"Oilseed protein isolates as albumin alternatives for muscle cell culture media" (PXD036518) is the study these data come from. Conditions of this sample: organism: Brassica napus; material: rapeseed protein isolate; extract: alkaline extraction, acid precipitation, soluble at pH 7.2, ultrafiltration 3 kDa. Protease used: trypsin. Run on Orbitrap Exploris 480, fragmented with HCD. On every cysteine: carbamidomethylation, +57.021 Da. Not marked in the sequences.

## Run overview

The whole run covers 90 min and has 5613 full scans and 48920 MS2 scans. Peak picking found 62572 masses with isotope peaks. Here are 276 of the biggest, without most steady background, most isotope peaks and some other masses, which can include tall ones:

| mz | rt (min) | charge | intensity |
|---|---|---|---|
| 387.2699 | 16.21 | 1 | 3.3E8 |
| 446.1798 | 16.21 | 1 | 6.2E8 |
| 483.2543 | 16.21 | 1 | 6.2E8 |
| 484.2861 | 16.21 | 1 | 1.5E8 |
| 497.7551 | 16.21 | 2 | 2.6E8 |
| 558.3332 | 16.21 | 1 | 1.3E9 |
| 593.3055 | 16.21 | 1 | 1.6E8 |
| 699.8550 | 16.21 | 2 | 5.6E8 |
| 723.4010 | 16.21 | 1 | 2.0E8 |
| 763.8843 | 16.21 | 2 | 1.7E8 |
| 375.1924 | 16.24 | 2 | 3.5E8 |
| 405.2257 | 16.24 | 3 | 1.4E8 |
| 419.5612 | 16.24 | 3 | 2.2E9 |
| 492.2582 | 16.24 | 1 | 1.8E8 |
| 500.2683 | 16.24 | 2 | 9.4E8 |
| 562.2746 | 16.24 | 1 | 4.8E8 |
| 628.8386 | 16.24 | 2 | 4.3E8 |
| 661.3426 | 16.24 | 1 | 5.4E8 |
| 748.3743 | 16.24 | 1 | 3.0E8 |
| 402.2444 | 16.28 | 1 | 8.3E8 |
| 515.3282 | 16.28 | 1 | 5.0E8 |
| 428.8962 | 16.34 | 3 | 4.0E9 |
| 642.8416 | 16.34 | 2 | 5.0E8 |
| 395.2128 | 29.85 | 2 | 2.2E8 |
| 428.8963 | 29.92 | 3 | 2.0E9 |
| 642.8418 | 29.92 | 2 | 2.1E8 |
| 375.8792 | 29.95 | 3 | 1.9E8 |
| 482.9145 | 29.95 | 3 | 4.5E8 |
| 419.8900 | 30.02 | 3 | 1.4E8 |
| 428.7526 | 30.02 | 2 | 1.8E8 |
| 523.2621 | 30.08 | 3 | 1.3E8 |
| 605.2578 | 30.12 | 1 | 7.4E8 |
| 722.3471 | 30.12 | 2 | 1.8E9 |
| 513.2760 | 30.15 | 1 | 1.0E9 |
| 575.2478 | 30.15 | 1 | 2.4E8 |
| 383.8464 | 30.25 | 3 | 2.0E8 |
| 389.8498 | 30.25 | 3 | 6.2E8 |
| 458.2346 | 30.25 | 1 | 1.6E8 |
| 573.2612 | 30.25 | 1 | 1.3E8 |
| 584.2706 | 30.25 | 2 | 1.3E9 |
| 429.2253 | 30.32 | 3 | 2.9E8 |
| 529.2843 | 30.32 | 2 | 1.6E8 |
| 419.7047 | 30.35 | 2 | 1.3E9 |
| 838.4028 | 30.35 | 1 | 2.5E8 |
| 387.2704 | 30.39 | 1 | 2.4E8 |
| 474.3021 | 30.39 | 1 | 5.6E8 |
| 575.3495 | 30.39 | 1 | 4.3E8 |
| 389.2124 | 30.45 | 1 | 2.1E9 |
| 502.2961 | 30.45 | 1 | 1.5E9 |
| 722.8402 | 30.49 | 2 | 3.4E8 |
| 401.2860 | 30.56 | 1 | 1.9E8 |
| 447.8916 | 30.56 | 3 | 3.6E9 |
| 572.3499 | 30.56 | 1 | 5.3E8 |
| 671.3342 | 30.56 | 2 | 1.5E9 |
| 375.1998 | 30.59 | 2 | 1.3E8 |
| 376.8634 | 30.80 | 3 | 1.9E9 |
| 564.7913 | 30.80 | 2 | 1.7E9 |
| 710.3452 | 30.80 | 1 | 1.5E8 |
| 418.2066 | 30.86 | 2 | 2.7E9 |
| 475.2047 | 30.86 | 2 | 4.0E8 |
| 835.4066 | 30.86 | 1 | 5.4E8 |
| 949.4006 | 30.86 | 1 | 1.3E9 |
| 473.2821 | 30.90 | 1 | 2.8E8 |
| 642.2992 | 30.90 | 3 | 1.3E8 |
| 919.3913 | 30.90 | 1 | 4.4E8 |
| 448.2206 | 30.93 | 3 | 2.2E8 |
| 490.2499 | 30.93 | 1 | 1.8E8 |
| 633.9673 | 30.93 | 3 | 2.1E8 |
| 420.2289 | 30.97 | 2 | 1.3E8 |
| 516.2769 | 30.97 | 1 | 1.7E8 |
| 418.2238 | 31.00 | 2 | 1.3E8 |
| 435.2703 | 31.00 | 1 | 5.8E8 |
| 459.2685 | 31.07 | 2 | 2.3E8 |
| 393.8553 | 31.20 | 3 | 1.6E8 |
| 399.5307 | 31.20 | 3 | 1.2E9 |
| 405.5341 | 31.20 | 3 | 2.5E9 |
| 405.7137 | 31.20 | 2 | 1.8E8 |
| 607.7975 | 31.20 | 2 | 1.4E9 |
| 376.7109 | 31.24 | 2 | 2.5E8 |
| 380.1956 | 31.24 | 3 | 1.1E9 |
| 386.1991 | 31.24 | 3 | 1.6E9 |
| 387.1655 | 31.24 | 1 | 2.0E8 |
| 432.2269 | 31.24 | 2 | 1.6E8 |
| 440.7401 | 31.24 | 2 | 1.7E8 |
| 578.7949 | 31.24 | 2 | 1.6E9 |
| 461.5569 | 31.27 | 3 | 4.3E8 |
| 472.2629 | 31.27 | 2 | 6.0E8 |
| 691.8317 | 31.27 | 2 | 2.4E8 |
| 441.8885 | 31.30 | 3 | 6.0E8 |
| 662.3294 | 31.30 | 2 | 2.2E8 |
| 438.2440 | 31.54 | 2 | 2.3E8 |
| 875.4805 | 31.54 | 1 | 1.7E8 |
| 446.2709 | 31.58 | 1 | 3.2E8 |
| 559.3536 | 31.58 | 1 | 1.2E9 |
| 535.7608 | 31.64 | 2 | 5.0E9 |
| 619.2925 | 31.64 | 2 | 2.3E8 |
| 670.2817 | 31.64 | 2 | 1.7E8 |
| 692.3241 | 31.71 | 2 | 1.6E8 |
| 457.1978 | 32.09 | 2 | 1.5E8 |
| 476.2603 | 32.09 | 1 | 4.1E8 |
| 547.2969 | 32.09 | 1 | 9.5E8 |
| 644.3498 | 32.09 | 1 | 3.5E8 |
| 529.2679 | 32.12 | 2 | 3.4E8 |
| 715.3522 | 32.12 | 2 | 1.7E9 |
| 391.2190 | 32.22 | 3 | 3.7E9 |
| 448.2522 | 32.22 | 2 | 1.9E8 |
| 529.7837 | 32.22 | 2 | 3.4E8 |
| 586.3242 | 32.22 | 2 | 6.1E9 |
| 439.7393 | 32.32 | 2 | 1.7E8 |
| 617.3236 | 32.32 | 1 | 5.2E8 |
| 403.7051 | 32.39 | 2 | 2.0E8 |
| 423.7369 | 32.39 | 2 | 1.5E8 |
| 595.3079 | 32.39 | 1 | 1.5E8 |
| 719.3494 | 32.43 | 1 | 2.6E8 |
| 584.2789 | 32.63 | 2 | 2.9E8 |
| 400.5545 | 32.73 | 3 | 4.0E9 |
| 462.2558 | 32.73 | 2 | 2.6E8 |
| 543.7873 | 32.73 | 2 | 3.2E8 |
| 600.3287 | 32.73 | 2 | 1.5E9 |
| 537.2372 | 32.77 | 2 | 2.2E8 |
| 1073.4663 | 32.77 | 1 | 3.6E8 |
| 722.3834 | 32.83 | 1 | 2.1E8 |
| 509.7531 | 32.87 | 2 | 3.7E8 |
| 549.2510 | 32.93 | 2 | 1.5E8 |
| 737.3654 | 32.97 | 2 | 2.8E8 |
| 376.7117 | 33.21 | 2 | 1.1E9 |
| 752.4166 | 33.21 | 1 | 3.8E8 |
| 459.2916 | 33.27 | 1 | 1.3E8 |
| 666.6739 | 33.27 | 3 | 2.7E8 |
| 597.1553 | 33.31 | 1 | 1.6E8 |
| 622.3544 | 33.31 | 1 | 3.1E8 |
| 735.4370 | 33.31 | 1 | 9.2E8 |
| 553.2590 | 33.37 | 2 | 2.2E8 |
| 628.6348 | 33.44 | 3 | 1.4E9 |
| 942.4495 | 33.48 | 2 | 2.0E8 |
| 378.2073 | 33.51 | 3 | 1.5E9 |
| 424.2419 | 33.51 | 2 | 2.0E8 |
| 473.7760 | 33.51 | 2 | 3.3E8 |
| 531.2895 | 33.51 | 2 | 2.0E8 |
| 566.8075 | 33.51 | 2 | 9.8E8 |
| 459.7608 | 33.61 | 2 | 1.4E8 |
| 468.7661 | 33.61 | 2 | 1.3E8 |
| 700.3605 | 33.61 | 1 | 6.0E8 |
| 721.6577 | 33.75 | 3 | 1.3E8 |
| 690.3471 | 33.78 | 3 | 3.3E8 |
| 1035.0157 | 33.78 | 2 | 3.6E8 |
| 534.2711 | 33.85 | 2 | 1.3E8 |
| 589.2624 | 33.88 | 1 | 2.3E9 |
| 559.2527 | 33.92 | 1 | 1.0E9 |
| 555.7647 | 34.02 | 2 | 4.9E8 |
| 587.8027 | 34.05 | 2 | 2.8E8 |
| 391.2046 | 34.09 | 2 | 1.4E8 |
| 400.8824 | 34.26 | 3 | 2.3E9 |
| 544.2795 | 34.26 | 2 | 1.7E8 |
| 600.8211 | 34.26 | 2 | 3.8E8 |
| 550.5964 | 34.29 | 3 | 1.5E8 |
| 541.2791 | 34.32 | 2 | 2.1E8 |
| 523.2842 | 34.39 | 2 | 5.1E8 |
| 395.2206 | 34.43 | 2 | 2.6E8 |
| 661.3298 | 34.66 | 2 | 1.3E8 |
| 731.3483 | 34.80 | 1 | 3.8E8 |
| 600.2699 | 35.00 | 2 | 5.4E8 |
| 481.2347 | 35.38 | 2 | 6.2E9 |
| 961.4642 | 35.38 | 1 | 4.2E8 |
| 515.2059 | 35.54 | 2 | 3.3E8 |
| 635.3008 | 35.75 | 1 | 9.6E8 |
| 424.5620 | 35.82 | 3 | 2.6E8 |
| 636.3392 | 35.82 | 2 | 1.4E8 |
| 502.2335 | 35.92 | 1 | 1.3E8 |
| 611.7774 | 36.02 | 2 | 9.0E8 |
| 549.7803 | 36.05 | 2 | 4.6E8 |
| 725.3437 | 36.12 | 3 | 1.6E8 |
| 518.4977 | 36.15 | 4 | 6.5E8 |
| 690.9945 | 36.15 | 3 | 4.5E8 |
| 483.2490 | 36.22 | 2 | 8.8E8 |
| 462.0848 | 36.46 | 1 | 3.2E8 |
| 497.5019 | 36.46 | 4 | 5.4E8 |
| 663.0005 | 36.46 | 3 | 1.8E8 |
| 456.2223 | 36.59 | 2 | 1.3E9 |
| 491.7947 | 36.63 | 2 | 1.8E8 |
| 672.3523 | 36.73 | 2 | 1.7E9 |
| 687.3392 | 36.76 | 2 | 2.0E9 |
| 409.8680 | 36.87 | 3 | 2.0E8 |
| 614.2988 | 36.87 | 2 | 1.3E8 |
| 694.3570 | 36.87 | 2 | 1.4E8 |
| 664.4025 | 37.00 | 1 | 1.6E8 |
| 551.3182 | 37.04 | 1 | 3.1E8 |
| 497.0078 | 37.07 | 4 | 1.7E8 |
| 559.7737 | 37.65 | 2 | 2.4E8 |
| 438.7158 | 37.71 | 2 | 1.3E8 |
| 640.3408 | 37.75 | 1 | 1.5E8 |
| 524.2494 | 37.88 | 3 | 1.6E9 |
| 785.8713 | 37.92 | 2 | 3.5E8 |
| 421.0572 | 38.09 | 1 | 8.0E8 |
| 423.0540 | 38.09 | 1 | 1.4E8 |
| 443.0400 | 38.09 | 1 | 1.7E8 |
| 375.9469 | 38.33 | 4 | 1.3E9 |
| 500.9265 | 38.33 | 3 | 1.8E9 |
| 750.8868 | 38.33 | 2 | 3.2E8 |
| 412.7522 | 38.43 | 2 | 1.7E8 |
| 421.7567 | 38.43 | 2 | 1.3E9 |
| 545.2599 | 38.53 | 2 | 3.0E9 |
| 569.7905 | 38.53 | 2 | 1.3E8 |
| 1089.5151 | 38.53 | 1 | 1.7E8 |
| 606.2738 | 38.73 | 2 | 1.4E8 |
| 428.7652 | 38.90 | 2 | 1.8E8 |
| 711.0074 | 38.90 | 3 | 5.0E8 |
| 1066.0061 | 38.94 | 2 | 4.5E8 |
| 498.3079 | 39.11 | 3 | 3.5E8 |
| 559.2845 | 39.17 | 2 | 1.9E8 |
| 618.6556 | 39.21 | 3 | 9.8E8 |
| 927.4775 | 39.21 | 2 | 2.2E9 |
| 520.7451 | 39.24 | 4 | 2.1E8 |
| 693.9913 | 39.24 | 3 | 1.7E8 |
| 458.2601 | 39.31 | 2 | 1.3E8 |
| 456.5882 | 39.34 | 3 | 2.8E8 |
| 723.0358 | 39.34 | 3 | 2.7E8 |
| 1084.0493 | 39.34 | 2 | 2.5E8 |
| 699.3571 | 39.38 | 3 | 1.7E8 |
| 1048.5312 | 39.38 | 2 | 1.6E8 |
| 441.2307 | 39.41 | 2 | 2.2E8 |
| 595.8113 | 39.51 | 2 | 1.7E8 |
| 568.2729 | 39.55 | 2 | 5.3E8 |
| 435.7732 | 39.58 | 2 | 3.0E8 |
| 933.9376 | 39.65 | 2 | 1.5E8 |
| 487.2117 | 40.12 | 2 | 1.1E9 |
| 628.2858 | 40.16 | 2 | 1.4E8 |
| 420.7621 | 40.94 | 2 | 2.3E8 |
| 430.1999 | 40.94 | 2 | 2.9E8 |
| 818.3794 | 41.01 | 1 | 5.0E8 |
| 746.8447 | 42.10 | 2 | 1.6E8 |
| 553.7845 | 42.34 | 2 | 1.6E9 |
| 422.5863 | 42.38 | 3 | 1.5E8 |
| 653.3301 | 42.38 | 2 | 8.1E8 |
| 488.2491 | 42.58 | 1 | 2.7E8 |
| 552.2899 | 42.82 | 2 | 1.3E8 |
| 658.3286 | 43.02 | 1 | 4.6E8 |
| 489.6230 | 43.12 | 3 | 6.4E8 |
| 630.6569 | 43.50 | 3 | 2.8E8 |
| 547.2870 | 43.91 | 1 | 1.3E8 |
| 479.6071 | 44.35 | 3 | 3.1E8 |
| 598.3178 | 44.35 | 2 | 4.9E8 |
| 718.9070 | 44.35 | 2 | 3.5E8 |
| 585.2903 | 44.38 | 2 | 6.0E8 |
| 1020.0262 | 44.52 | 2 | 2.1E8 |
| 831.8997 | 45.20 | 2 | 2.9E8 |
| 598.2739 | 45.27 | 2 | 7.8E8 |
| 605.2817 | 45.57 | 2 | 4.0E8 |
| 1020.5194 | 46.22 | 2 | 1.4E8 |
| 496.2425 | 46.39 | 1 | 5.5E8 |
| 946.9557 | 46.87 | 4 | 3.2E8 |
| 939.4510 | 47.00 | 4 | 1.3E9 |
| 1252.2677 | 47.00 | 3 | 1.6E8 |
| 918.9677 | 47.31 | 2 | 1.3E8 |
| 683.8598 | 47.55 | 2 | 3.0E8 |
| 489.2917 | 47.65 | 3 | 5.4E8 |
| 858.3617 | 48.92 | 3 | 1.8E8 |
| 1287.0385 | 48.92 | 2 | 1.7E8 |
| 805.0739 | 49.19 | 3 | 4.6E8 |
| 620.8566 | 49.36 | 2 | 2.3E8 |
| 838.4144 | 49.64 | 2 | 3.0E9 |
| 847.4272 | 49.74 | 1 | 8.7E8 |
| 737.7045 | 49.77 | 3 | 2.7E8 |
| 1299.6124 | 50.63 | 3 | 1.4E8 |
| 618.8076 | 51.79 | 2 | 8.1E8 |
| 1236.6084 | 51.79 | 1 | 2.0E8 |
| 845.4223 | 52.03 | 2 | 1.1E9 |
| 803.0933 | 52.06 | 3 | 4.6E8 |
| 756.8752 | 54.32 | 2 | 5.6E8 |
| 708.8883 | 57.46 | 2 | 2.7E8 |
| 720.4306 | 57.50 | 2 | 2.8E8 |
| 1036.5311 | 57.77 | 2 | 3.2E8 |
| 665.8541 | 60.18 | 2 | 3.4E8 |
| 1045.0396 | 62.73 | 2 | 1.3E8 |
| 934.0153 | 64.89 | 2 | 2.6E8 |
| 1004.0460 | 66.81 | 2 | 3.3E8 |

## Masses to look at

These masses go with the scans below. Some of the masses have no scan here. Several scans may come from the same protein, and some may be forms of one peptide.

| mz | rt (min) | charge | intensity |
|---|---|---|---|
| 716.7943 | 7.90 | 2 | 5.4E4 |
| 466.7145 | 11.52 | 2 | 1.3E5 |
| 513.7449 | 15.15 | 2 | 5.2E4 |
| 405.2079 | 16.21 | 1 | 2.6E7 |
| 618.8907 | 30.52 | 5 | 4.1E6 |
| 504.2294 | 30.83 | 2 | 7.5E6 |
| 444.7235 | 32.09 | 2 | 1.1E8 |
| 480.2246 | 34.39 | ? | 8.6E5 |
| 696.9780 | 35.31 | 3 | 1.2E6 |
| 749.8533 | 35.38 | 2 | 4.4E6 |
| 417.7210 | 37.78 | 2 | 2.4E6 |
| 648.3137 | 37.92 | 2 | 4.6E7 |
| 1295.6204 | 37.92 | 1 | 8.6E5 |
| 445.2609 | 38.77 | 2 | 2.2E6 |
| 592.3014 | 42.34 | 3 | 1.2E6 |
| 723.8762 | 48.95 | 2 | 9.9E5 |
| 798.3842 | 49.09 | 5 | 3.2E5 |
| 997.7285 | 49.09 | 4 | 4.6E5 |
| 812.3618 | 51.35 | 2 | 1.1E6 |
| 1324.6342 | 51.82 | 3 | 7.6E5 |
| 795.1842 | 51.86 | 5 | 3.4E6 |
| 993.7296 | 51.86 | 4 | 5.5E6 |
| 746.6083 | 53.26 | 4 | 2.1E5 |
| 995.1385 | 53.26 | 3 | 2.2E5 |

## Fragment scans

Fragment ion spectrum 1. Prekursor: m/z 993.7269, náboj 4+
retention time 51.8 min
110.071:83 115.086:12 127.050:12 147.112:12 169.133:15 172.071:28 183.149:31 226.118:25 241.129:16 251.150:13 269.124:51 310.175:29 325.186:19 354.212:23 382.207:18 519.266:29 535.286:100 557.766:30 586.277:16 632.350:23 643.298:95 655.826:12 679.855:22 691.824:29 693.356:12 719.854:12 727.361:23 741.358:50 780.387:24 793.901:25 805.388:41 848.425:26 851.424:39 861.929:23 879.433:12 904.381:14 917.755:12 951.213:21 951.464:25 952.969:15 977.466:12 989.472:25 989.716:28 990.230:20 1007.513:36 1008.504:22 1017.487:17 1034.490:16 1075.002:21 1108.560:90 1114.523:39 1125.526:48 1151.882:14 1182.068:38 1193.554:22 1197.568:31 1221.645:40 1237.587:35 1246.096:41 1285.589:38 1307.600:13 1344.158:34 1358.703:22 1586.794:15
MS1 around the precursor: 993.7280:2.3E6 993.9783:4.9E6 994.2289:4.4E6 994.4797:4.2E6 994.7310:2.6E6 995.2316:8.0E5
Suggested sequence: GNPIHLTDEHGNPVQLTDEFGNPMHITGVASSAPQYK
Confidence: 0.99
Protein: Dehydrin (HID58_083103, A0ABQ7YCM2)
Interpreted peaks:
147.112  y1
310.175  y2
535.286  y4
693.356  y6
780.387  y7
851.424  y8
1007.513  y10
1108.560  y11
1221.645  y12
1358.703  y13
679.855  y13^2
1586.794  y15
793.901  y15^2
879.433  y17^2
952.969  y18^2
1017.487  y19^2
1075.002  y20^2
1125.526  y21^2
1182.068  y22^2
1246.096  y23^2
1344.158  y25^2
1151.882  y32^3
1197.568  y33^3
172.071  b2
269.124  b3
382.207  b4
519.266  b5
632.350  b6
848.425  b8
977.466  b9
1114.523  b10
557.766  b10^2
586.277  b11^2
1285.589  b12
643.298  b12^2
691.824  b13^2
741.358  b14^2
805.388  b15^2
861.929  b16^2
1034.490  b19^2
1193.554  b22^2
1307.600  b24^2
917.755  b25^3
1237.587  y23-17^2
241.129  a3
354.212  a4
989.472  precursor-17^4
226.118  internal PQ
251.150  internal IH
325.186  internal NPI
110.071  H immonium
989.716  precursor-17^4 13C

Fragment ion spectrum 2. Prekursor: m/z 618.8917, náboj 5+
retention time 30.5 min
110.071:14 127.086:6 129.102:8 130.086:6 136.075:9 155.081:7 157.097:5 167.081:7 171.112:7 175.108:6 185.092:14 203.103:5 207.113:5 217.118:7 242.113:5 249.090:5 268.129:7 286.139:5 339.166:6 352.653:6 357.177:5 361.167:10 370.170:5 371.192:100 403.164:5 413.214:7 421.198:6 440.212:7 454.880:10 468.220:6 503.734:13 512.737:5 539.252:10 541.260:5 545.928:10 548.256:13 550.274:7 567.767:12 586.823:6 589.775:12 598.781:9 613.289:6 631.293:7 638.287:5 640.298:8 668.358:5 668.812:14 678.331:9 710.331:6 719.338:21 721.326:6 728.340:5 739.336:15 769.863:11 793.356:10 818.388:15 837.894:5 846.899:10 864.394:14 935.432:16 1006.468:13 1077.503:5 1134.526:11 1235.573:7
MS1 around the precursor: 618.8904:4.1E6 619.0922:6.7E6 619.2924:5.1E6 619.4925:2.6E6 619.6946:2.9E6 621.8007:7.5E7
Suggested sequence: HKDEQTPSTATTTGPTTTTGAAAADQHHEK
Confidence: 0.99
Protein: a variant or close relative of Dehydrin (HID58_083103, A0ABQ7YCM2)
Interpreted peaks:
413.214  y3
207.113  y3^2
550.274  y4
678.331  y5
793.356  y6
864.394  y7
935.432  y8
468.220  y8^2
1006.468  y9
503.734  y9^2
1077.503  y10
539.252  y10^2
1134.526  y11
567.767  y11^2
1235.573  y12
668.812  y13^2
719.338  y14^2
769.863  y15^2
818.388  y16^2
545.928  y16^3
846.899  y17^2
638.287  b5
739.336  b6
370.170  b6^2
512.737  b9^2
548.256  b10^2
598.781  b11^2
728.340  b14^2
129.102  y1-18
130.086  y1-17
710.331  y14-18^2
837.894  y17-18^2
721.326  b6-18
361.167  b6-18^2
589.775  b11-18^2
640.298  b12-18^2
127.086  internal GP-28
155.081  internal GP
157.097  internal PS-28
167.081  internal PS-18
175.108  internal TT-28
185.092  internal PS
203.103  internal TT
268.129  internal TPS-18
286.139  internal TPS
357.177  internal PSTA
110.071  H immonium

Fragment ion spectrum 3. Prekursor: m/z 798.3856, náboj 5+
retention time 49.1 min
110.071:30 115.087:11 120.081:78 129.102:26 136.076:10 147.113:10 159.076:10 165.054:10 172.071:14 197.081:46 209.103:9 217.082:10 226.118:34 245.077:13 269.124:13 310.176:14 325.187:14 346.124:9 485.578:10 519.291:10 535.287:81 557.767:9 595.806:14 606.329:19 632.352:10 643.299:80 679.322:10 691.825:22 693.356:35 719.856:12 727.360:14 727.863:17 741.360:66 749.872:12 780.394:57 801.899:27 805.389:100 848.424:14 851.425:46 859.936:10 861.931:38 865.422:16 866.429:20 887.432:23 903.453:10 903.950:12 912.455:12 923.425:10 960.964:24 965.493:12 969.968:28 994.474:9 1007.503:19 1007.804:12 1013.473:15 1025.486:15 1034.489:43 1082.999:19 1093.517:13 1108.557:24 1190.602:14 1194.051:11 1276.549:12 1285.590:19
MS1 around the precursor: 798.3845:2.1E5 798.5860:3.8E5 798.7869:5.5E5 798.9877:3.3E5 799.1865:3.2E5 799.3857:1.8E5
Relative to scan 1, this peptide measures about 16.01 Da heavier. The peaks in common include that scan's b19^2, y1, y2, y4, y6, y7, y8 and y11. Moved by the same mass, divided by the ion's charge: scan 1's y15^2 to 801.899, y17^2 to 887.432, y18^2 to 960.964, y19^2 to 1025.486, y20^2 to 1082.999.
Suggested sequence: GNPIHLTDEHGNPVQLTDEFGNPM(ox)HITGVASSAPQYK
Confidence: 0.99
Protein: Dehydrin (HID58_083103, A0ABQ7YCM2)
Interpreted peaks:
147.113  y1
310.176  y2
535.287  y4
606.329  y5
693.356  y6
780.394  y7
851.425  y8
1108.557  y11
801.899  y15^2
887.432  y17^2
960.964  y18^2
1025.486  y19^2
1082.999  y20^2
172.071  b2
269.124  b3
632.352  b6
848.424  b8
557.767  b10^2
1285.590  b12
643.299  b12^2
691.825  b13^2
741.360  b14^2
805.389  b15^2
861.931  b16^2
912.455  b17^2
969.968  b18^2
1034.489  b19^2
994.474  b27^3
1013.473  b28^3
129.102  y1-18
903.453  b17-18^2
159.076  internal TG
217.082  internal TD
226.118  internal PQ
245.077  internal DE
325.187  internal NPI
346.124  internal TDE
110.071  H immonium
120.081  F immonium
136.076  Y immonium
903.950  b17-18^2 13C

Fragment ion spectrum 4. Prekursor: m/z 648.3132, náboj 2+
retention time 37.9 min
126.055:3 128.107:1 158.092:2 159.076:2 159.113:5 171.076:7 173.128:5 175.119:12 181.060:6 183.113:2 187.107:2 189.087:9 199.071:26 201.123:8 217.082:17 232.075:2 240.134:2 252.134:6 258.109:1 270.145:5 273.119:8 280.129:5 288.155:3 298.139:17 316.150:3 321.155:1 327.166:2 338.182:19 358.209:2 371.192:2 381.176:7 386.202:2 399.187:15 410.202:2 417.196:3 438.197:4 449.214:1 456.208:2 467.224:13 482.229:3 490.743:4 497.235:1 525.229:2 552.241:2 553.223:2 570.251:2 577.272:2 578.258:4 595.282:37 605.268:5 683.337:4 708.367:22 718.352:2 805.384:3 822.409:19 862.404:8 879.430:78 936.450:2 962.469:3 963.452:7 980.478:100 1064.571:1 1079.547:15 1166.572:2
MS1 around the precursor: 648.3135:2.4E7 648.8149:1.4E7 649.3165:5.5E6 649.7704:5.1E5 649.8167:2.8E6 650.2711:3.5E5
Suggested sequence: ESVTGNIQEYR
Confidence: 0.99
Protein: a variant or close relative of Dehydrin (HID58_083103, A0ABQ7YCM2)
Interpreted peaks:
175.119  y1
338.182  y2
467.224  y3
595.282  y4
708.367  y5
822.409  y6
879.430  y7
980.478  y8
490.743  y8^2
1079.547  y9
1166.572  y10
217.082  b2
316.150  b3
417.196  b4
158.092  y1-17
321.155  y2-17
449.214  y3-18
577.272  y4-18
578.258  y4-17
805.384  y6-17
862.404  y7-17
962.469  y8-18
963.452  y8-17
482.229  y8-17^2
199.071  b2-18
298.139  b3-18
399.187  b4-18
456.208  b5-18
570.251  b6-18
683.337  b7-18
189.087  a2
288.155  a3
159.076  internal TG
159.113  internal SV-28
173.128  internal VT-28
183.113  internal VT-18
187.107  internal SV
201.123  internal VT
258.109  internal QE
273.119  internal TGN
371.192  internal IQE
386.202  internal TGNI

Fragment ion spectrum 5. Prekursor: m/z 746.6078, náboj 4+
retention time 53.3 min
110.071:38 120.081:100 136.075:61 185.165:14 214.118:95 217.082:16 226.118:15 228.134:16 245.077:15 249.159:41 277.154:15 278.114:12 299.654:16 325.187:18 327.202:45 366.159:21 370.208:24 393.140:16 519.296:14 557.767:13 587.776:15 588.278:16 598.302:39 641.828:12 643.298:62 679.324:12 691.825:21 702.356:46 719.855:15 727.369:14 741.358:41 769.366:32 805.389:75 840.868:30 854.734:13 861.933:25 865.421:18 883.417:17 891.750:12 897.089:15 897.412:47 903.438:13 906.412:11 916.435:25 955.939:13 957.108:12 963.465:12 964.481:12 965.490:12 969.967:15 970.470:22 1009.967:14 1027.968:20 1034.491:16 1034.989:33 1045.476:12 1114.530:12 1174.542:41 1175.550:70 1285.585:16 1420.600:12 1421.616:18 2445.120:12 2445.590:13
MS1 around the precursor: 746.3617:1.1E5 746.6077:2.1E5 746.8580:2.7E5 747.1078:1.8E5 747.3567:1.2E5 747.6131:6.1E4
Against scan 1, this peptide measures about 988.48 Da lighter. The peaks in common include that scan's b10^2, b12, b12^2, b13^2, b14^2, b15^2, b16^2 and b19^2.
Suggested sequence: GNPIHLTDEHGNPVQLTDEFGNPMHIT
Confidence: 0.90
Protein: Dehydrin (HID58_083103, A0ABQ7YCM2)
Interpreted peaks:
370.208  y3
598.302  y5
299.654  y5^2
769.366  y7
916.435  y8
1045.476  y9
1114.530  b10
557.767  b10^2
1285.585  b12
643.298  b12^2
691.825  b13^2
741.358  b14^2
805.389  b15^2
861.933  b16^2
969.967  b18^2
1034.491  b19^2
325.187  internal NPI
366.159  internal PMH
110.071  H immonium
120.081  F immonium
970.470  b18^2 13C
1034.989  b19^2 13C

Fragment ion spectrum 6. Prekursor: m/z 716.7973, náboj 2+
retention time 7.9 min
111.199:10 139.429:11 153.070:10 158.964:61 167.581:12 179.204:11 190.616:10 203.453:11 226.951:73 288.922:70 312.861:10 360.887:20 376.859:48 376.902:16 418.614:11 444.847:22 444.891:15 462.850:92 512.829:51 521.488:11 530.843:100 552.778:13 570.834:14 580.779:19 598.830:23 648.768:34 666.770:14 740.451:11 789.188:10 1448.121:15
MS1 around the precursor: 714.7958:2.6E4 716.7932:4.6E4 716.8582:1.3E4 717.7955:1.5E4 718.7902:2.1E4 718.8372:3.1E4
Suggested sequence: not identified

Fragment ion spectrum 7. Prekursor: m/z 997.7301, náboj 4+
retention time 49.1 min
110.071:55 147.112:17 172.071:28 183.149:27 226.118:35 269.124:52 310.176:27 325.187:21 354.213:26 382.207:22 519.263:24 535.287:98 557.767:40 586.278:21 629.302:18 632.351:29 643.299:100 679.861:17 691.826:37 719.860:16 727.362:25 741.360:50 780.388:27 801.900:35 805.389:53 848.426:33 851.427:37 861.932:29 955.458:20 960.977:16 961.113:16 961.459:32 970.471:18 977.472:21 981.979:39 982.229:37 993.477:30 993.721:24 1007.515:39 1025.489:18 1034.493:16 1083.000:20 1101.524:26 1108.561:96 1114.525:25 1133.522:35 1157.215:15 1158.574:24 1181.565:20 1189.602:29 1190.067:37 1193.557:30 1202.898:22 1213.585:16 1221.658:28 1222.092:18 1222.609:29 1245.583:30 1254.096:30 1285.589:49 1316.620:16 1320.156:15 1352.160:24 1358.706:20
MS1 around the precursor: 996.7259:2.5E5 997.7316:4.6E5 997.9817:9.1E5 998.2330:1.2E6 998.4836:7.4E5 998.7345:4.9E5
The same neutral mass as scan 3, in a different charge state and at about the same time. Shared peaks include scan 3's y2, y4, y7, y8, y11, y15^2, y19^2 and y20^2.
Suggested sequence: GNPIHLTDEHGNPVQLTDEFGNPM(ox)HITGVASSAPQYK
Confidence: 0.99
Protein: Dehydrin (HID58_083103, A0ABQ7YCM2)
Interpreted peaks:
147.112  y1
310.176  y2
535.287  y4
780.388  y7
851.427  y8
1007.515  y10
1108.561  y11
1358.706  y13
679.861  y13^2
801.900  y15^2
1025.489  y19^2
1083.000  y20^2
1133.522  y21^2
1190.067  y22^2
1254.096  y23^2
1352.160  y25^2
1157.215  y32^3
1202.898  y33^3
172.071  b2
269.124  b3
382.207  b4
519.263  b5
632.351  b6
848.426  b8
977.472  b9
1114.525  b10
557.767  b10^2
586.278  b11^2
1285.589  b12
643.299  b12^2
691.826  b13^2
741.360  b14^2
805.389  b15^2
861.932  b16^2
1034.493  b19^2
1193.557  b22^2
1101.524  y21-64^2
1222.092  y23-64^2
1245.583  y23-17^2
1320.156  y25-64^2
961.459  b18-17^2
354.213  a4
993.477  precursor-17^4
226.118  internal PQ
325.187  internal NPI
110.071  H immonium
993.721  precursor-17^4 13C

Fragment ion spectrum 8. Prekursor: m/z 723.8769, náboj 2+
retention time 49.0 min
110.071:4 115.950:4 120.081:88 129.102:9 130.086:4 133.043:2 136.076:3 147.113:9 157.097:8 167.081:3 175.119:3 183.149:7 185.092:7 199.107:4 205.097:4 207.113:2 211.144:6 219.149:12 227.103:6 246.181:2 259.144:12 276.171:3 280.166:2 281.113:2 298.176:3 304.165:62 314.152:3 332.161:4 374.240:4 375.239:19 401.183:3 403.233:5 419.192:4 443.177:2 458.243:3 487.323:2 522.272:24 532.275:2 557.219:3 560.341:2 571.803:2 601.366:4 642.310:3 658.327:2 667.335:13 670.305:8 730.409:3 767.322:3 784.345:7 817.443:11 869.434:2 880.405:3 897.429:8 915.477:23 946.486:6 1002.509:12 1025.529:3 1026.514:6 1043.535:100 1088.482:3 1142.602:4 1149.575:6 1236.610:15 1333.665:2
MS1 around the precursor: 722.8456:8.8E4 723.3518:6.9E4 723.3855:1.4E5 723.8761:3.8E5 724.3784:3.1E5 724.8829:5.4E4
Suggested sequence: LPSFSPEESNLVK
Confidence: 0.99
Protein: thioglucosidase (HID58_080263, A0ABQ7Y620)
Interpreted peaks:
147.113  y1
246.181  y2
560.341  y5
915.477  y8
458.243  y8^2
1002.509  y9
1149.575  y10
1236.610  y11
1333.665  y12
667.335  y12^2
211.144  b2
298.176  b3
532.275  b5
1088.482  b10
129.102  y1-18
130.086  y1-17
658.327  y12-18^2
280.166  b3-18
183.149  a2
314.152  internal PSF-18
332.161  internal PSF
419.192  internal PSFS
443.177  internal SPEE
557.219  internal PEESN
670.305  internal PEESNL
120.081  F immonium
Probably co-isolated: VGFVPESENLNIK, 2+, precursor 723.39. Ions: b2 157.097, b3 304.165, y3 374.240, b4 403.233, y4 487.323, y5 601.366, y6 730.409, y7 817.443, y8 946.486, y9 1043.535, y10 1142.602

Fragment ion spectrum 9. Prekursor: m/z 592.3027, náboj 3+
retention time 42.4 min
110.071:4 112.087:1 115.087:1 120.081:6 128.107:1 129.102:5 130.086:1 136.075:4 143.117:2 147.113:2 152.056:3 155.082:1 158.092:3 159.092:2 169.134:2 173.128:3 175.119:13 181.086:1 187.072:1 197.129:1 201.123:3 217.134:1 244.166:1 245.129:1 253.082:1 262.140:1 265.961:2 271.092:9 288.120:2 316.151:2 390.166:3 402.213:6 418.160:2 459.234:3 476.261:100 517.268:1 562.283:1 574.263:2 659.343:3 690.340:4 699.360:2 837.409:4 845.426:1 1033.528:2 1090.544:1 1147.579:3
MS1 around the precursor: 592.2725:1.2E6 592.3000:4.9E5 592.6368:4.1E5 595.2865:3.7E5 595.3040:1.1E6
Suggested sequence: VTDAAGLGGPVFGAGKDDK
Confidence: 0.99
Protein: a variant or close relative of Seed maturation protein PM41 (HID58_028096, A0ABQ8CW01)
Interpreted peaks:
147.113  y1
262.140  y2
562.283  y5
690.340  y7
837.409  y8
1033.528  y10
517.268  y10^2
1090.544  y11
1147.579  y12
659.343  y14^2
201.123  b2
316.151  b3
129.102  y1-18
130.086  y1-17
173.128  a2
120.081  F immonium

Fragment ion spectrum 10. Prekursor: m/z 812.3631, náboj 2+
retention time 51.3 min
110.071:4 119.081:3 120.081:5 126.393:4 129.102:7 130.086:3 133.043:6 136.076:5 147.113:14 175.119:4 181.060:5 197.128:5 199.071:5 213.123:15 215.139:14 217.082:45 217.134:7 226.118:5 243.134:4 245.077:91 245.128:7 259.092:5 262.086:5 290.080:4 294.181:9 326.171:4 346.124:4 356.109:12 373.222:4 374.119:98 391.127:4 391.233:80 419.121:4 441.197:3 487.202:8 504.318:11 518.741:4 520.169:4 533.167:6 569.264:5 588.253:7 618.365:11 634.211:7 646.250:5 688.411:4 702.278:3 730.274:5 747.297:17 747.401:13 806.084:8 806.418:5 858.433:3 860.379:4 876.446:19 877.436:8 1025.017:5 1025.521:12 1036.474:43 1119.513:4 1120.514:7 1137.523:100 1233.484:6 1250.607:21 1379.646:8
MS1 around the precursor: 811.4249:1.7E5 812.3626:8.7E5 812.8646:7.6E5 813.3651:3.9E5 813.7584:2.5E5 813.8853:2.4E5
Suggested sequence: DEEITCEENLPFK
Confidence: 0.99
Protein: thioglucosidase (HID58_080263, A0ABQ7Y620)
Interpreted peaks:
147.113  y1
294.181  y2
391.233  y3
504.318  y4
618.365  y5
747.401  y6
876.446  y7
1036.474  y8
518.741  y8^2
1137.523  y9
569.264  y9^2
1250.607  y10
1379.646  y11
245.077  b2
374.119  b3
487.202  b4
588.253  b5
1233.484  b10
129.102  y1-18
130.086  y1-17
373.222  y3-18
858.433  y7-18
1119.513  y9-18
356.109  b3-18
730.274  b6-18
217.082  a2
346.124  a3
197.128  internal IT-18
215.139  internal IT
217.134  internal PF-28
243.134  internal EI
245.128  internal PF
259.092  internal EE
262.086  internal TC
290.080  internal CE
391.127  internal TCE
419.121  internal CEE
520.169  internal TCEE
533.167  internal CEEN
120.081  F immonium
133.043  C(cam) immonium

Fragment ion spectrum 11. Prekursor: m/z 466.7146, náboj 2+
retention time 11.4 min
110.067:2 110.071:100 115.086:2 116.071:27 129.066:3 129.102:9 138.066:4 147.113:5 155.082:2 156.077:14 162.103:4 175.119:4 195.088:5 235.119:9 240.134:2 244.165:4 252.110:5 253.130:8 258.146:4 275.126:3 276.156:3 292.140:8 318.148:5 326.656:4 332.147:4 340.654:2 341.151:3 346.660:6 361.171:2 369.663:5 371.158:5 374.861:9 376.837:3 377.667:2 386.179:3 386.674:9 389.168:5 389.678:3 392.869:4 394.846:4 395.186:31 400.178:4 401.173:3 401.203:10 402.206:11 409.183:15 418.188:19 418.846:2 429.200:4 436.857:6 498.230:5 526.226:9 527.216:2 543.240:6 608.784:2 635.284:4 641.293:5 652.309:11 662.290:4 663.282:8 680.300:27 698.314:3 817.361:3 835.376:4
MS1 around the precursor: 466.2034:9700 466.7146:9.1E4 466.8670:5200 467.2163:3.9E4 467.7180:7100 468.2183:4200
Suggested sequence: PGHHNHHP
Confidence: 0.99
Protein: a variant or close relative of Dehydrin (HID58_083103, A0ABQ7YCM2)
Interpreted peaks:
116.071  y1
253.130  y2
641.293  y5
389.678  y6^2
835.376  y7
418.188  y7^2
155.082  b2
292.140  b3
429.200  b4
543.240  b5
680.300  b6
340.654  b6^2
817.361  b7
409.183  b7^2
235.119  y2-18
662.290  b6-18
400.178  b7-18^2
401.203  a4
652.309  a6
195.088  internal GH
252.110  internal HN
275.126  internal HH
332.147  internal GHH
389.168  internal HHN
526.226  internal HHNH
110.071  H immonium

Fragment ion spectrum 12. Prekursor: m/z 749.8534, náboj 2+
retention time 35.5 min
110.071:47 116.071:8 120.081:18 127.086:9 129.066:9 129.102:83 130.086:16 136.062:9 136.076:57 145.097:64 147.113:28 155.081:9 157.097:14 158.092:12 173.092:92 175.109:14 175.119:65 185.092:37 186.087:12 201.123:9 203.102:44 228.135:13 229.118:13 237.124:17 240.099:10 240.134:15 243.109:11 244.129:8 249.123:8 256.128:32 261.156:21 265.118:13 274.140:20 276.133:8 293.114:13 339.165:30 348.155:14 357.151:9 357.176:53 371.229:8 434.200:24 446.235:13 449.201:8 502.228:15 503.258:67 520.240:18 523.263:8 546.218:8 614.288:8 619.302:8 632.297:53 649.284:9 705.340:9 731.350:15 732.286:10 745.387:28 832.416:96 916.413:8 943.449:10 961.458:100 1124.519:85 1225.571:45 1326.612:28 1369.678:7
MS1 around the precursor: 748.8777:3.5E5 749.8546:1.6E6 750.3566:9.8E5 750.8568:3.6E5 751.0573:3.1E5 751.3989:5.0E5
Suggested sequence: no reliable match

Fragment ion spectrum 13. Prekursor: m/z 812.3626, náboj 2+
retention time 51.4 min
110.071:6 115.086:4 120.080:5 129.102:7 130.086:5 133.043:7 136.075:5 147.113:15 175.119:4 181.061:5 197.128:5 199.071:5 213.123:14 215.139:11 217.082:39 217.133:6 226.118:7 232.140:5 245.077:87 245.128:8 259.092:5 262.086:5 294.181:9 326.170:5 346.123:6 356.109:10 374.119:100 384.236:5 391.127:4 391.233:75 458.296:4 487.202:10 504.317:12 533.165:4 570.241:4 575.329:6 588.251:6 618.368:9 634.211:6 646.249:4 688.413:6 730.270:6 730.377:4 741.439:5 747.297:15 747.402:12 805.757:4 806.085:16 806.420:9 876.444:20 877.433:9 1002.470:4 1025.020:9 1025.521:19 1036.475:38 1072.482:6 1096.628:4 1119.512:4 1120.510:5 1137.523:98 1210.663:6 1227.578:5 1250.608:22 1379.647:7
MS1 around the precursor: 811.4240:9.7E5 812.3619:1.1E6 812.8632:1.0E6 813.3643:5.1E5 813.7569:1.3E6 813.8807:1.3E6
Same precursor as scan 10 and at about the same time. Recurring here: scan 10's y3, y4, y6, y7, y8, y9, y10 and y11.
Suggested sequence: DEEITCEENLPFK
Confidence: 0.99
Protein: thioglucosidase (HID58_080263, A0ABQ7Y620)
Interpreted peaks:
147.113  y1
294.181  y2
391.233  y3
504.317  y4
747.402  y6
876.444  y7
1036.475  y8
1137.523  y9
1250.608  y10
1379.647  y11
245.077  b2
374.119  b3
487.202  b4
588.251  b5
129.102  y1-18
130.086  y1-17
730.377  y6-17
1119.512  y9-18
356.109  b3-18
570.241  b5-18
730.270  b6-18
217.082  a2
346.123  a3
197.128  internal IT-18
215.139  internal IT
217.133  internal PF-28
245.128  internal PF
259.092  internal EE
262.086  internal TC
391.127  internal TCE
533.165  internal CEEN
120.080  F immonium
133.043  C(cam) immonium

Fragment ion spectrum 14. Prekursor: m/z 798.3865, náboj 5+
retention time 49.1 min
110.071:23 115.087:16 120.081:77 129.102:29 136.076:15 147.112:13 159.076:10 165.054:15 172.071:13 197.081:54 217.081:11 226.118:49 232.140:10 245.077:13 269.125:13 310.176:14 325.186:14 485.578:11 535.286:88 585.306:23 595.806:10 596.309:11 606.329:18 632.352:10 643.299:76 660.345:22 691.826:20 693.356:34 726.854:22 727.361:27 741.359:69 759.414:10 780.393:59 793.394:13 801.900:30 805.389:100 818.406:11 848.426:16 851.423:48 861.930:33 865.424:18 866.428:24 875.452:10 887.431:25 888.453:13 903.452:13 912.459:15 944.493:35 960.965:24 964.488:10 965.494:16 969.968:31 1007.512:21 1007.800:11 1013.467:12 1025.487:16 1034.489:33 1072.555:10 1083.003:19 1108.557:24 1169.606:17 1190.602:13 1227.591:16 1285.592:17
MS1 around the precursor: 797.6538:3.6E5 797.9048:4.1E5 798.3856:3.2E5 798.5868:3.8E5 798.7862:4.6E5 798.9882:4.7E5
Same precursor as scan 3 and at about the same time. Recurring here: scan 3's y7, y8, y11, y15^2, y17^2, y18^2, y19^2 and y20^2.
Suggested sequence: GNPIHLTDEHGNPVQLTDEFGNPM(ox)HITGVASSAPQYK
Confidence: 0.99
Protein: Dehydrin (HID58_083103, A0ABQ7YCM2)
Interpreted peaks:
147.112  y1
310.176  y2
535.286  y4
606.329  y5
693.356  y6
780.393  y7
851.423  y8
1007.512  y10
1108.557  y11
801.900  y15^2
887.431  y17^2
960.965  y18^2
1025.487  y19^2
1083.003  y20^2
172.071  b2
269.125  b3
632.352  b6
848.426  b8
1285.592  b12
643.299  b12^2
691.826  b13^2
741.359  b14^2
805.389  b15^2
861.930  b16^2
912.459  b17^2
969.968  b18^2
1034.489  b19^2
1013.467  b28^3
129.102  y1-18
793.394  y15-17^2
903.452  b17-18^2
159.076  internal TG
217.081  internal TD
226.118  internal PQ
245.077  internal DE
325.186  internal NPI
110.071  H immonium
120.081  F immonium
136.076  Y immonium

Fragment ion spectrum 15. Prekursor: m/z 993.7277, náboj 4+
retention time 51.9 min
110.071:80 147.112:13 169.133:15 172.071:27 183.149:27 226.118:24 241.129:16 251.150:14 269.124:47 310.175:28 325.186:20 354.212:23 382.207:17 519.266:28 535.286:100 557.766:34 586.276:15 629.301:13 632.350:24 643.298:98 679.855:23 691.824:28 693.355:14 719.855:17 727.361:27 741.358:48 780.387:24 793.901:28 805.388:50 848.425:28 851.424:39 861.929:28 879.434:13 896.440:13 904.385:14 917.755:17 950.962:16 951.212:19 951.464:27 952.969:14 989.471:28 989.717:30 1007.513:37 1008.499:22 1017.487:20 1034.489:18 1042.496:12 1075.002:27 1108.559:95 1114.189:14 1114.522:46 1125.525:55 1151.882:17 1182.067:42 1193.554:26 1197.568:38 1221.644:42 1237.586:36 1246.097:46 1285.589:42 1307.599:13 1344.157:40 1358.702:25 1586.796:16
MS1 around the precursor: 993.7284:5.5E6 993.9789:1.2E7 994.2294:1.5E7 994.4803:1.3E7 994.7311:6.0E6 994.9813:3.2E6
Same precursor as scan 1 and at about the same time. Shared peaks include scan 1's y19^2, y20^2, y21^2, y22^2, y23^2, y25^2, y32^3 and y33^3.
Suggested sequence: GNPIHLTDEHGNPVQLTDEFGNPMHITGVASSAPQYK
Confidence: 0.99
Protein: Dehydrin (HID58_083103, A0ABQ7YCM2)
Interpreted peaks:
147.112  y1
310.175  y2
535.286  y4
693.355  y6
780.387  y7
851.424  y8
1007.513  y10
1108.559  y11
1221.644  y12
1358.702  y13
679.855  y13^2
1586.796  y15
793.901  y15^2
879.434  y17^2
952.969  y18^2
1017.487  y19^2
1075.002  y20^2
1125.525  y21^2
1182.067  y22^2
1246.097  y23^2
1344.157  y25^2
896.440  y25^3
1114.189  y31^3
1151.882  y32^3
1197.568  y33^3
950.962  y35^4
172.071  b2
269.124  b3
382.207  b4
519.266  b5
632.350  b6
848.425  b8
1114.522  b10
557.766  b10^2
586.276  b11^2
1285.589  b12
643.298  b12^2
691.824  b13^2
741.358  b14^2
805.388  b15^2
861.929  b16^2
1034.489  b19^2
1193.554  b22^2
1307.599  b24^2
917.755  b25^3
1237.586  y23-17^2
241.129  a3
354.212  a4
989.471  precursor-17^4
226.118  internal PQ
251.150  internal IH
325.186  internal NPI
110.071  H immonium
951.212  y35^4 13C
951.464  y35^4 13C2
989.717  precursor-17^4 13C

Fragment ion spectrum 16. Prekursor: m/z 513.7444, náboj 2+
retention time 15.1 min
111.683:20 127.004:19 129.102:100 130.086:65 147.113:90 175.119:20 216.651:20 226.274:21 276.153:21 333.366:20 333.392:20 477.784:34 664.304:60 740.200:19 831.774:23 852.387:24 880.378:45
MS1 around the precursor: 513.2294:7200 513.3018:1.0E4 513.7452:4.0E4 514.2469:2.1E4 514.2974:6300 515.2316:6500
Suggested sequence: unknown

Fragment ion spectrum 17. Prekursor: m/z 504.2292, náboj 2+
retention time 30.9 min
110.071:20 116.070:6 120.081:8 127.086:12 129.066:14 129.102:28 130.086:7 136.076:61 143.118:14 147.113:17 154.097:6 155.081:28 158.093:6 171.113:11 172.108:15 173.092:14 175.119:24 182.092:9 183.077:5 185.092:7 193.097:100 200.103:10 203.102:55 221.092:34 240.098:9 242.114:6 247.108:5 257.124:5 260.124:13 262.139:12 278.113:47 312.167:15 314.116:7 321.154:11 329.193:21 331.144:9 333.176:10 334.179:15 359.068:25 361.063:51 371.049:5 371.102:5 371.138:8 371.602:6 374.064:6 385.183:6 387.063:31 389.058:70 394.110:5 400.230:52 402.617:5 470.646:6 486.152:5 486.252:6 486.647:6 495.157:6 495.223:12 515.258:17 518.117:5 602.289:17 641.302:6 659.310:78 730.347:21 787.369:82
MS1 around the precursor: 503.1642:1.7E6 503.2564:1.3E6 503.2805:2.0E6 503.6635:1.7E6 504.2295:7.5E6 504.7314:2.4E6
Suggested sequence: GYGAGSDAPGR
Confidence: 0.99
Protein: thioglucosidase (HID58_080263, A0ABQ7Y620)
Interpreted peaks:
175.119  y1
329.193  y3
400.230  y4
515.258  y5
602.289  y6
659.310  y7
730.347  y8
787.369  y9
221.092  b2
278.113  b3
158.093  y1-17
312.167  y3-17
641.302  y7-18
321.154  y7-18^2
385.183  y9-18^2
331.144  b4-18
193.097  a2
495.223  precursor-18^2
127.086  internal PG-28
129.066  internal GA
155.081  internal PG
136.076  Y immonium

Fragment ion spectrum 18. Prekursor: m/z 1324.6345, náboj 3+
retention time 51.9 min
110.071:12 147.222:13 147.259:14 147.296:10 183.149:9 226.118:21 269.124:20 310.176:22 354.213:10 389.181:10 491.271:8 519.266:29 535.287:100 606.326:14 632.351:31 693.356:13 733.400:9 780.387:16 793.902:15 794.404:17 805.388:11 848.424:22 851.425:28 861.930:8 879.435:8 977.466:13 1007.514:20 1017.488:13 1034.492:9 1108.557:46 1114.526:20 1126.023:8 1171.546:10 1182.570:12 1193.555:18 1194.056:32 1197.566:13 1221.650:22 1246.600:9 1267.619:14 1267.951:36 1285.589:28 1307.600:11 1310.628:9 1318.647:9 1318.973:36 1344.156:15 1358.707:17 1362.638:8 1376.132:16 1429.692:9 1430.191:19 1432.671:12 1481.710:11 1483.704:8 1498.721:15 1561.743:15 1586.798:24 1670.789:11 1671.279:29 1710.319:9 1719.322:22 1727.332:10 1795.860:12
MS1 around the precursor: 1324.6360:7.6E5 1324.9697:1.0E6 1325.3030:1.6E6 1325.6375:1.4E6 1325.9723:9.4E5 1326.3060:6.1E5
The same neutral mass as scan 15, at another charge and at about the same time. Shared peaks include that scan's y11, y12, y13, y15, y15^2, y17^2, y19^2 and y25^2.
Suggested sequence: GNPIHLTDEHGNPVQLTDEFGNPMHITGVASSAPQYK
Confidence: 0.99
Protein: Dehydrin (HID58_083103, A0ABQ7YCM2)
Interpreted peaks:
310.176  y2
535.287  y4
606.326  y5
693.356  y6
780.387  y7
851.425  y8
1007.514  y10
1108.557  y11
1221.650  y12
1358.707  y13
1586.798  y15
793.902  y15^2
879.435  y17^2
1017.488  y19^2
1344.156  y25^2
1429.692  y27^2
1670.789  y31^2
1727.332  y32^2
1795.860  y33^2
1267.619  y35^3
269.124  b3
519.266  b5
632.351  b6
733.400  b7
848.424  b8
977.466  b9
1114.526  b10
1171.546  b11
1285.589  b12
1481.710  b14
805.388  b15^2
861.930  b16^2
1034.492  b19^2
1193.555  b22^2
1307.600  b24^2
1376.132  b25^2
1432.671  b26^2
1719.322  b33^2
1710.319  b33-18^2
491.271  a5
226.118  internal PQ
389.181  internal PQY
110.071  H immonium
794.404  y15^2 13C
1194.056  b22^2 13C
1267.951  y35^3 13C
1430.191  y27^2 13C
1671.279  y31^2 13C

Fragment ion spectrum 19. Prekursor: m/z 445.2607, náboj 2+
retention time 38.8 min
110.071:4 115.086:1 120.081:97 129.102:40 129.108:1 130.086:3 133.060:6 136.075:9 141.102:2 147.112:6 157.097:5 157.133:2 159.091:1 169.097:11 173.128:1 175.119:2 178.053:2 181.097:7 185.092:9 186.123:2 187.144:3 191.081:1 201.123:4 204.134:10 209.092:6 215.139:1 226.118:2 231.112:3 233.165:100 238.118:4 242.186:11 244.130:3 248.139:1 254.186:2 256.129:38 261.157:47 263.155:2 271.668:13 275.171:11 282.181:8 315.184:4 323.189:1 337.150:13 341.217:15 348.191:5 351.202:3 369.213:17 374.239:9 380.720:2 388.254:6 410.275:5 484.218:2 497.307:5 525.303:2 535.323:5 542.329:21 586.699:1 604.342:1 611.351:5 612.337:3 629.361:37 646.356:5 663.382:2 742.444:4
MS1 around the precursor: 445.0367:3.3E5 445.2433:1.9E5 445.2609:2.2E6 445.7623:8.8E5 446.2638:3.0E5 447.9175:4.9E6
Suggested sequence: FISPAIKN
Confidence: 0.99
Protein: thioglucosidase (HID58_080263, A0ABQ7Y620)
Interpreted peaks:
133.060  y1
374.239  y3
542.329  y5
271.668  y5^2
315.184  y6^2
742.444  y7
261.157  b2
348.191  b3
629.361  b6
244.130  y2-17
525.303  y5-17
263.155  y5-17^2
612.337  y6-17
611.351  b6-18
233.165  a2
141.102  internal PA-28
157.097  internal SP-28
169.097  internal PA
173.128  internal IS-28
185.092  internal SP
201.123  internal IS
238.118  internal SPA-18
242.186  internal IK
256.129  internal SPA
282.181  internal PAI
369.213  internal ISPA
410.275  internal PAIK
120.081  F immonium

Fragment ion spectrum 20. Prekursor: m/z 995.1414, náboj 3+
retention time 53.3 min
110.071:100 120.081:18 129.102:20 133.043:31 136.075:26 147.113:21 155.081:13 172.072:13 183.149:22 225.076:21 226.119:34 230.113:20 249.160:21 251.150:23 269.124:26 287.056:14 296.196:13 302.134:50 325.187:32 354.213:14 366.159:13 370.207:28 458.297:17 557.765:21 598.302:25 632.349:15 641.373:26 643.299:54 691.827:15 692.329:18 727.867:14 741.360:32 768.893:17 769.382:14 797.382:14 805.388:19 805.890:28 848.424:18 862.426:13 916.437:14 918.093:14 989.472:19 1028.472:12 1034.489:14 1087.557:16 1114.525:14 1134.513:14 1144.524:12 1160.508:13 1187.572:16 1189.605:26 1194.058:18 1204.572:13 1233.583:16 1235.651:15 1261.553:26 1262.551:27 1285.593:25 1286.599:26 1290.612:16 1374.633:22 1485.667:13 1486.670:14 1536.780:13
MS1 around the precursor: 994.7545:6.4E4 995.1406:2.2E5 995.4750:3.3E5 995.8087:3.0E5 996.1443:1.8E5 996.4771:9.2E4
The same neutral mass as scan 5, in a different charge state and at about the same time. The peaks in common include that scan's b12^2, b13^2, b14^2, b15^2, b19^2, y3, y5 and y8.
Suggested sequence: GNPIHLTDEHGNPVQLTDEFGNPMHIT
Confidence: 0.99
Protein: Dehydrin (HID58_083103, A0ABQ7YCM2)
Interpreted peaks:
370.207  y3
598.302  y5
916.437  y8
1160.508  y10
1261.553  y11
1374.633  y12
172.072  b2
269.124  b3
632.349  b6
848.424  b8
1114.525  b10
557.765  b10^2
1285.593  b12
643.299  b12^2
691.827  b13^2
741.360  b14^2
805.388  b15^2
1034.489  b19^2
1485.667  y13-17
1233.583  b23-17^2
989.472  precursor-17^3
251.150  internal IH
325.187  internal NPI
366.159  internal PMH
110.071  H immonium
120.081  F immonium
692.329  b13^2 13C
805.890  b15^2 13C
1262.551  y11 13C
1286.599  b12 13C
1486.670  y13-17 13C

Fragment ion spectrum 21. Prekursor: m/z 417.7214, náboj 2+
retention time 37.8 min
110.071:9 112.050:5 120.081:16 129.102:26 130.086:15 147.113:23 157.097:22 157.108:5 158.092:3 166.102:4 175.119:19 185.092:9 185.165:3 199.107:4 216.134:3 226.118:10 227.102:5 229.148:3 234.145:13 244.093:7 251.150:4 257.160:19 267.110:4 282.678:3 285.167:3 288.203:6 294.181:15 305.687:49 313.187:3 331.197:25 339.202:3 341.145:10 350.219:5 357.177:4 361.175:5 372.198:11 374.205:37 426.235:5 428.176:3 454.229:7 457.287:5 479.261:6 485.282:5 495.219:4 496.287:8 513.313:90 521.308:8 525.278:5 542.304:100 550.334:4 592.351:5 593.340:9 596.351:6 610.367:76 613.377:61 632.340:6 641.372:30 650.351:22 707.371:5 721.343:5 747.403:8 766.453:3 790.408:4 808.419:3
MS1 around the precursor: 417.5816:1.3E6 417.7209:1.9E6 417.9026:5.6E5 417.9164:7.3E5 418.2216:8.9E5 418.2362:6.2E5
Suggested sequence: SPENIFK
Confidence: 0.99
Protein: a variant or close relative of Aldehyde dehydrogenase family 7 member A1 (BTG-26, Q41247)
Interpreted peaks:
147.113  y1
294.181  y2
521.308  y4
650.351  y5
747.403  y6
374.205  y6^2
185.092  b2
428.176  b4
129.102  y1-18
130.086  y1-17
632.340  y5-18
157.097  a2
341.145  internal PEN
357.177  internal ENI
454.229  internal PENI
120.081  F immonium

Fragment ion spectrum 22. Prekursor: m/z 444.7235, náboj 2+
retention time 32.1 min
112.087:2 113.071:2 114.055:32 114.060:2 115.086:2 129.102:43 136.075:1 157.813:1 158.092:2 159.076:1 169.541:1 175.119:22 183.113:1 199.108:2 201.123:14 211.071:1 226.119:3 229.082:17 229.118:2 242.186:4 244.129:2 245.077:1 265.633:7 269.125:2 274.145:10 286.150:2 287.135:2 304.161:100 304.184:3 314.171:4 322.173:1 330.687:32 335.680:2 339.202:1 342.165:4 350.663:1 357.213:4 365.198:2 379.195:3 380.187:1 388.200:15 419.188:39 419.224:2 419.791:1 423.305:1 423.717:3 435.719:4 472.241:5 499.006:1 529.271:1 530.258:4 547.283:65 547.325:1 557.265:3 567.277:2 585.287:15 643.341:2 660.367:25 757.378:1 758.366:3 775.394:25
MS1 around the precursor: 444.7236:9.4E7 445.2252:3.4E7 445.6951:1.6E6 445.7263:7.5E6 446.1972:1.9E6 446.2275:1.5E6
Suggested sequence: (ac)-ADLKDER
Confidence: 0.99
Protein: Dehydrin (HID58_083103, A0ABQ7YCM2)
Interpreted peaks:
175.119  y1
304.161  y2
419.188  y3
547.283  y4
274.145  y4^2
660.367  y5
330.687  y5^2
775.394  y6
388.200  y6^2
114.055  b1
229.082  b2
342.165  b3
585.287  b5
158.092  y1-17
286.150  y2-18
287.135  y2-17
529.271  y4-18
530.258  y4-17
265.633  y4-17^2
643.341  y5-17
322.173  y5-17^2
757.378  y6-18
758.366  y6-17
379.195  y6-18^2
211.071  b2-18
567.277  b5-18
314.171  a3
435.719  precursor-18^2
201.123  internal DL-28
229.118  internal DL
242.186  internal LK
244.129  internal KD
245.077  internal DE
357.213  internal DLK
472.241  internal DLKD
112.087  R-17 immonium

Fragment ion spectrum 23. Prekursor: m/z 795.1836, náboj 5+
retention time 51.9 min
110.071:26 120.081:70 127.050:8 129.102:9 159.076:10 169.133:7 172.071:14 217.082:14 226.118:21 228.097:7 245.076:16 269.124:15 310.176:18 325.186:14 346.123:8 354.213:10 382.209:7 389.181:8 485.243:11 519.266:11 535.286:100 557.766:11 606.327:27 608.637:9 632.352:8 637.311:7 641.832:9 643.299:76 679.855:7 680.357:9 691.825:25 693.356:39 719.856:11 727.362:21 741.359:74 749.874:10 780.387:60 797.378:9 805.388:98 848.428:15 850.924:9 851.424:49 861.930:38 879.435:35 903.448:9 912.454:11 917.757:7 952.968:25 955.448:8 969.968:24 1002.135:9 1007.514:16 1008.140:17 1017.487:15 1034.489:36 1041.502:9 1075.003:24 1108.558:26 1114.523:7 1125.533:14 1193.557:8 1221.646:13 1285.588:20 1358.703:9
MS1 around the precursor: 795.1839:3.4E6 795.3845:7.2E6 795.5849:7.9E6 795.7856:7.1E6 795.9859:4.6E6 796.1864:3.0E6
Same neutral mass as scan 18, at another charge and at about the same time. The peaks in common include scan 18's y7, y8, y10, y11, y12, y13, y17^2 and y19^2.
Suggested sequence: GNPIHLTDEHGNPVQLTDEFGNPMHITGVASSAPQYK
Confidence: 0.99
Protein: Dehydrin (HID58_083103, A0ABQ7YCM2)
Interpreted peaks:
310.176  y2
535.286  y4
606.327  y5
693.356  y6
780.387  y7
851.424  y8
1007.514  y10
1108.558  y11
1221.646  y12
1358.703  y13
679.855  y13^2
850.924  y16^2
879.435  y17^2
952.968  y18^2
1017.487  y19^2
1075.003  y20^2
1125.533  y21^2
172.071  b2
269.124  b3
382.209  b4
519.266  b5
632.352  b6
848.428  b8
1114.523  b10
557.766  b10^2
1285.588  b12
643.299  b12^2
691.825  b13^2
741.359  b14^2
805.388  b15^2
861.930  b16^2
912.454  b17^2
608.637  b17^3
969.968  b18^2
1034.489  b19^2
1193.557  b22^2
917.757  b25^3
955.448  b26^3
1008.140  b28^3
129.102  y1-18
903.448  b17-18^2
354.213  a4
159.076  internal TG
217.082  internal TD
226.118  internal PQ
245.076  internal DE
325.186  internal NPI
346.123  internal TDE
389.181  internal PQY
637.311  internal PMHITG
110.071  H immonium
120.081  F immonium
680.357  y13^2 13C

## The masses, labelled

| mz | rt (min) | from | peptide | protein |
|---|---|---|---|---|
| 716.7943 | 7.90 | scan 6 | unlabelled | - |
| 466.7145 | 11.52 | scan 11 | PGHHNHHP | a variant or close relative of Dehydrin (A0ABQ7YCM2) |
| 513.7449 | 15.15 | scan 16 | unlabelled | - |
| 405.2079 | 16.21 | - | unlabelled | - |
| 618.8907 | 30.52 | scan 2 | HKDEQTPSTATTTGPTTTTGAAAADQHHEK | a variant or close relative of Dehydrin (A0ABQ7YCM2) |
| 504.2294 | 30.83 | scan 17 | GYGAGSDAPGR | thioglucosidase (A0ABQ7Y620) |
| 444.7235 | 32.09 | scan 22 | (ac)-ADLKDER | Dehydrin (A0ABQ7YCM2) |
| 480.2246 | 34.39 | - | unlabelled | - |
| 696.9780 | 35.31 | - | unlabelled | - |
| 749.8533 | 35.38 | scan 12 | unlabelled | - |
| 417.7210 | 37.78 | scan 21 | SPENIFK | a variant or close relative of BTG-26 |
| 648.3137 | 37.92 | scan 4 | ESVTGNIQEYR | a variant or close relative of Dehydrin (A0ABQ7YCM2) |
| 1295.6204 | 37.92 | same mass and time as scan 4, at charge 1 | ESVTGNIQEYR | a variant or close relative of Dehydrin (A0ABQ7YCM2) |
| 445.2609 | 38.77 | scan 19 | FISPAIKN | thioglucosidase (A0ABQ7Y620) |
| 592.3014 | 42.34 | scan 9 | VTDAAGLGGPVFGAGKDDK | a variant or close relative of Seed maturation protein PM41 (A0ABQ8CW01) |
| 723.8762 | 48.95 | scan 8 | LPSFSPEESNLVK | thioglucosidase (A0ABQ7Y620) |
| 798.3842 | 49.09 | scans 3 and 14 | GNPIHLTDEHGNPVQLTDEFGNPM(ox)HITGVASSAPQYK | Dehydrin (A0ABQ7YCM2) |
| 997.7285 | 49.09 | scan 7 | GNPIHLTDEHGNPVQLTDEFGNPM(ox)HITGVASSAPQYK | Dehydrin (A0ABQ7YCM2) |
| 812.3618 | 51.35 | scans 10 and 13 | DEEITCEENLPFK | thioglucosidase (A0ABQ7Y620) |
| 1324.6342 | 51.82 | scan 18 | GNPIHLTDEHGNPVQLTDEFGNPMHITGVASSAPQYK | Dehydrin (A0ABQ7YCM2) |
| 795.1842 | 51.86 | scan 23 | GNPIHLTDEHGNPVQLTDEFGNPMHITGVASSAPQYK | Dehydrin (A0ABQ7YCM2) |
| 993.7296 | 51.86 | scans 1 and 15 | GNPIHLTDEHGNPVQLTDEFGNPMHITGVASSAPQYK | Dehydrin (A0ABQ7YCM2) |
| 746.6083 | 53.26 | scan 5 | GNPIHLTDEHGNPVQLTDEFGNPMHIT | Dehydrin (A0ABQ7YCM2) |
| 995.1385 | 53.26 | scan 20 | GNPIHLTDEHGNPVQLTDEFGNPMHIT | Dehydrin (A0ABQ7YCM2) |

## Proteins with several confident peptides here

- Scans 1, 2, 3, 4, 5, 7, 11, 14, 15, 18, 20, 22 and 23: 6 peptides of Dehydrin (HID58_083103, A0ABQ7YCM2) or of its close relatives.
- Scans 8, 10, 13, 17 and 19: 4 peptides of thioglucosidase (HID58_080263, A0ABQ7Y620). These scans cover residues 30-42, 223-233, 337-349 and 527-534 of its 556 residues.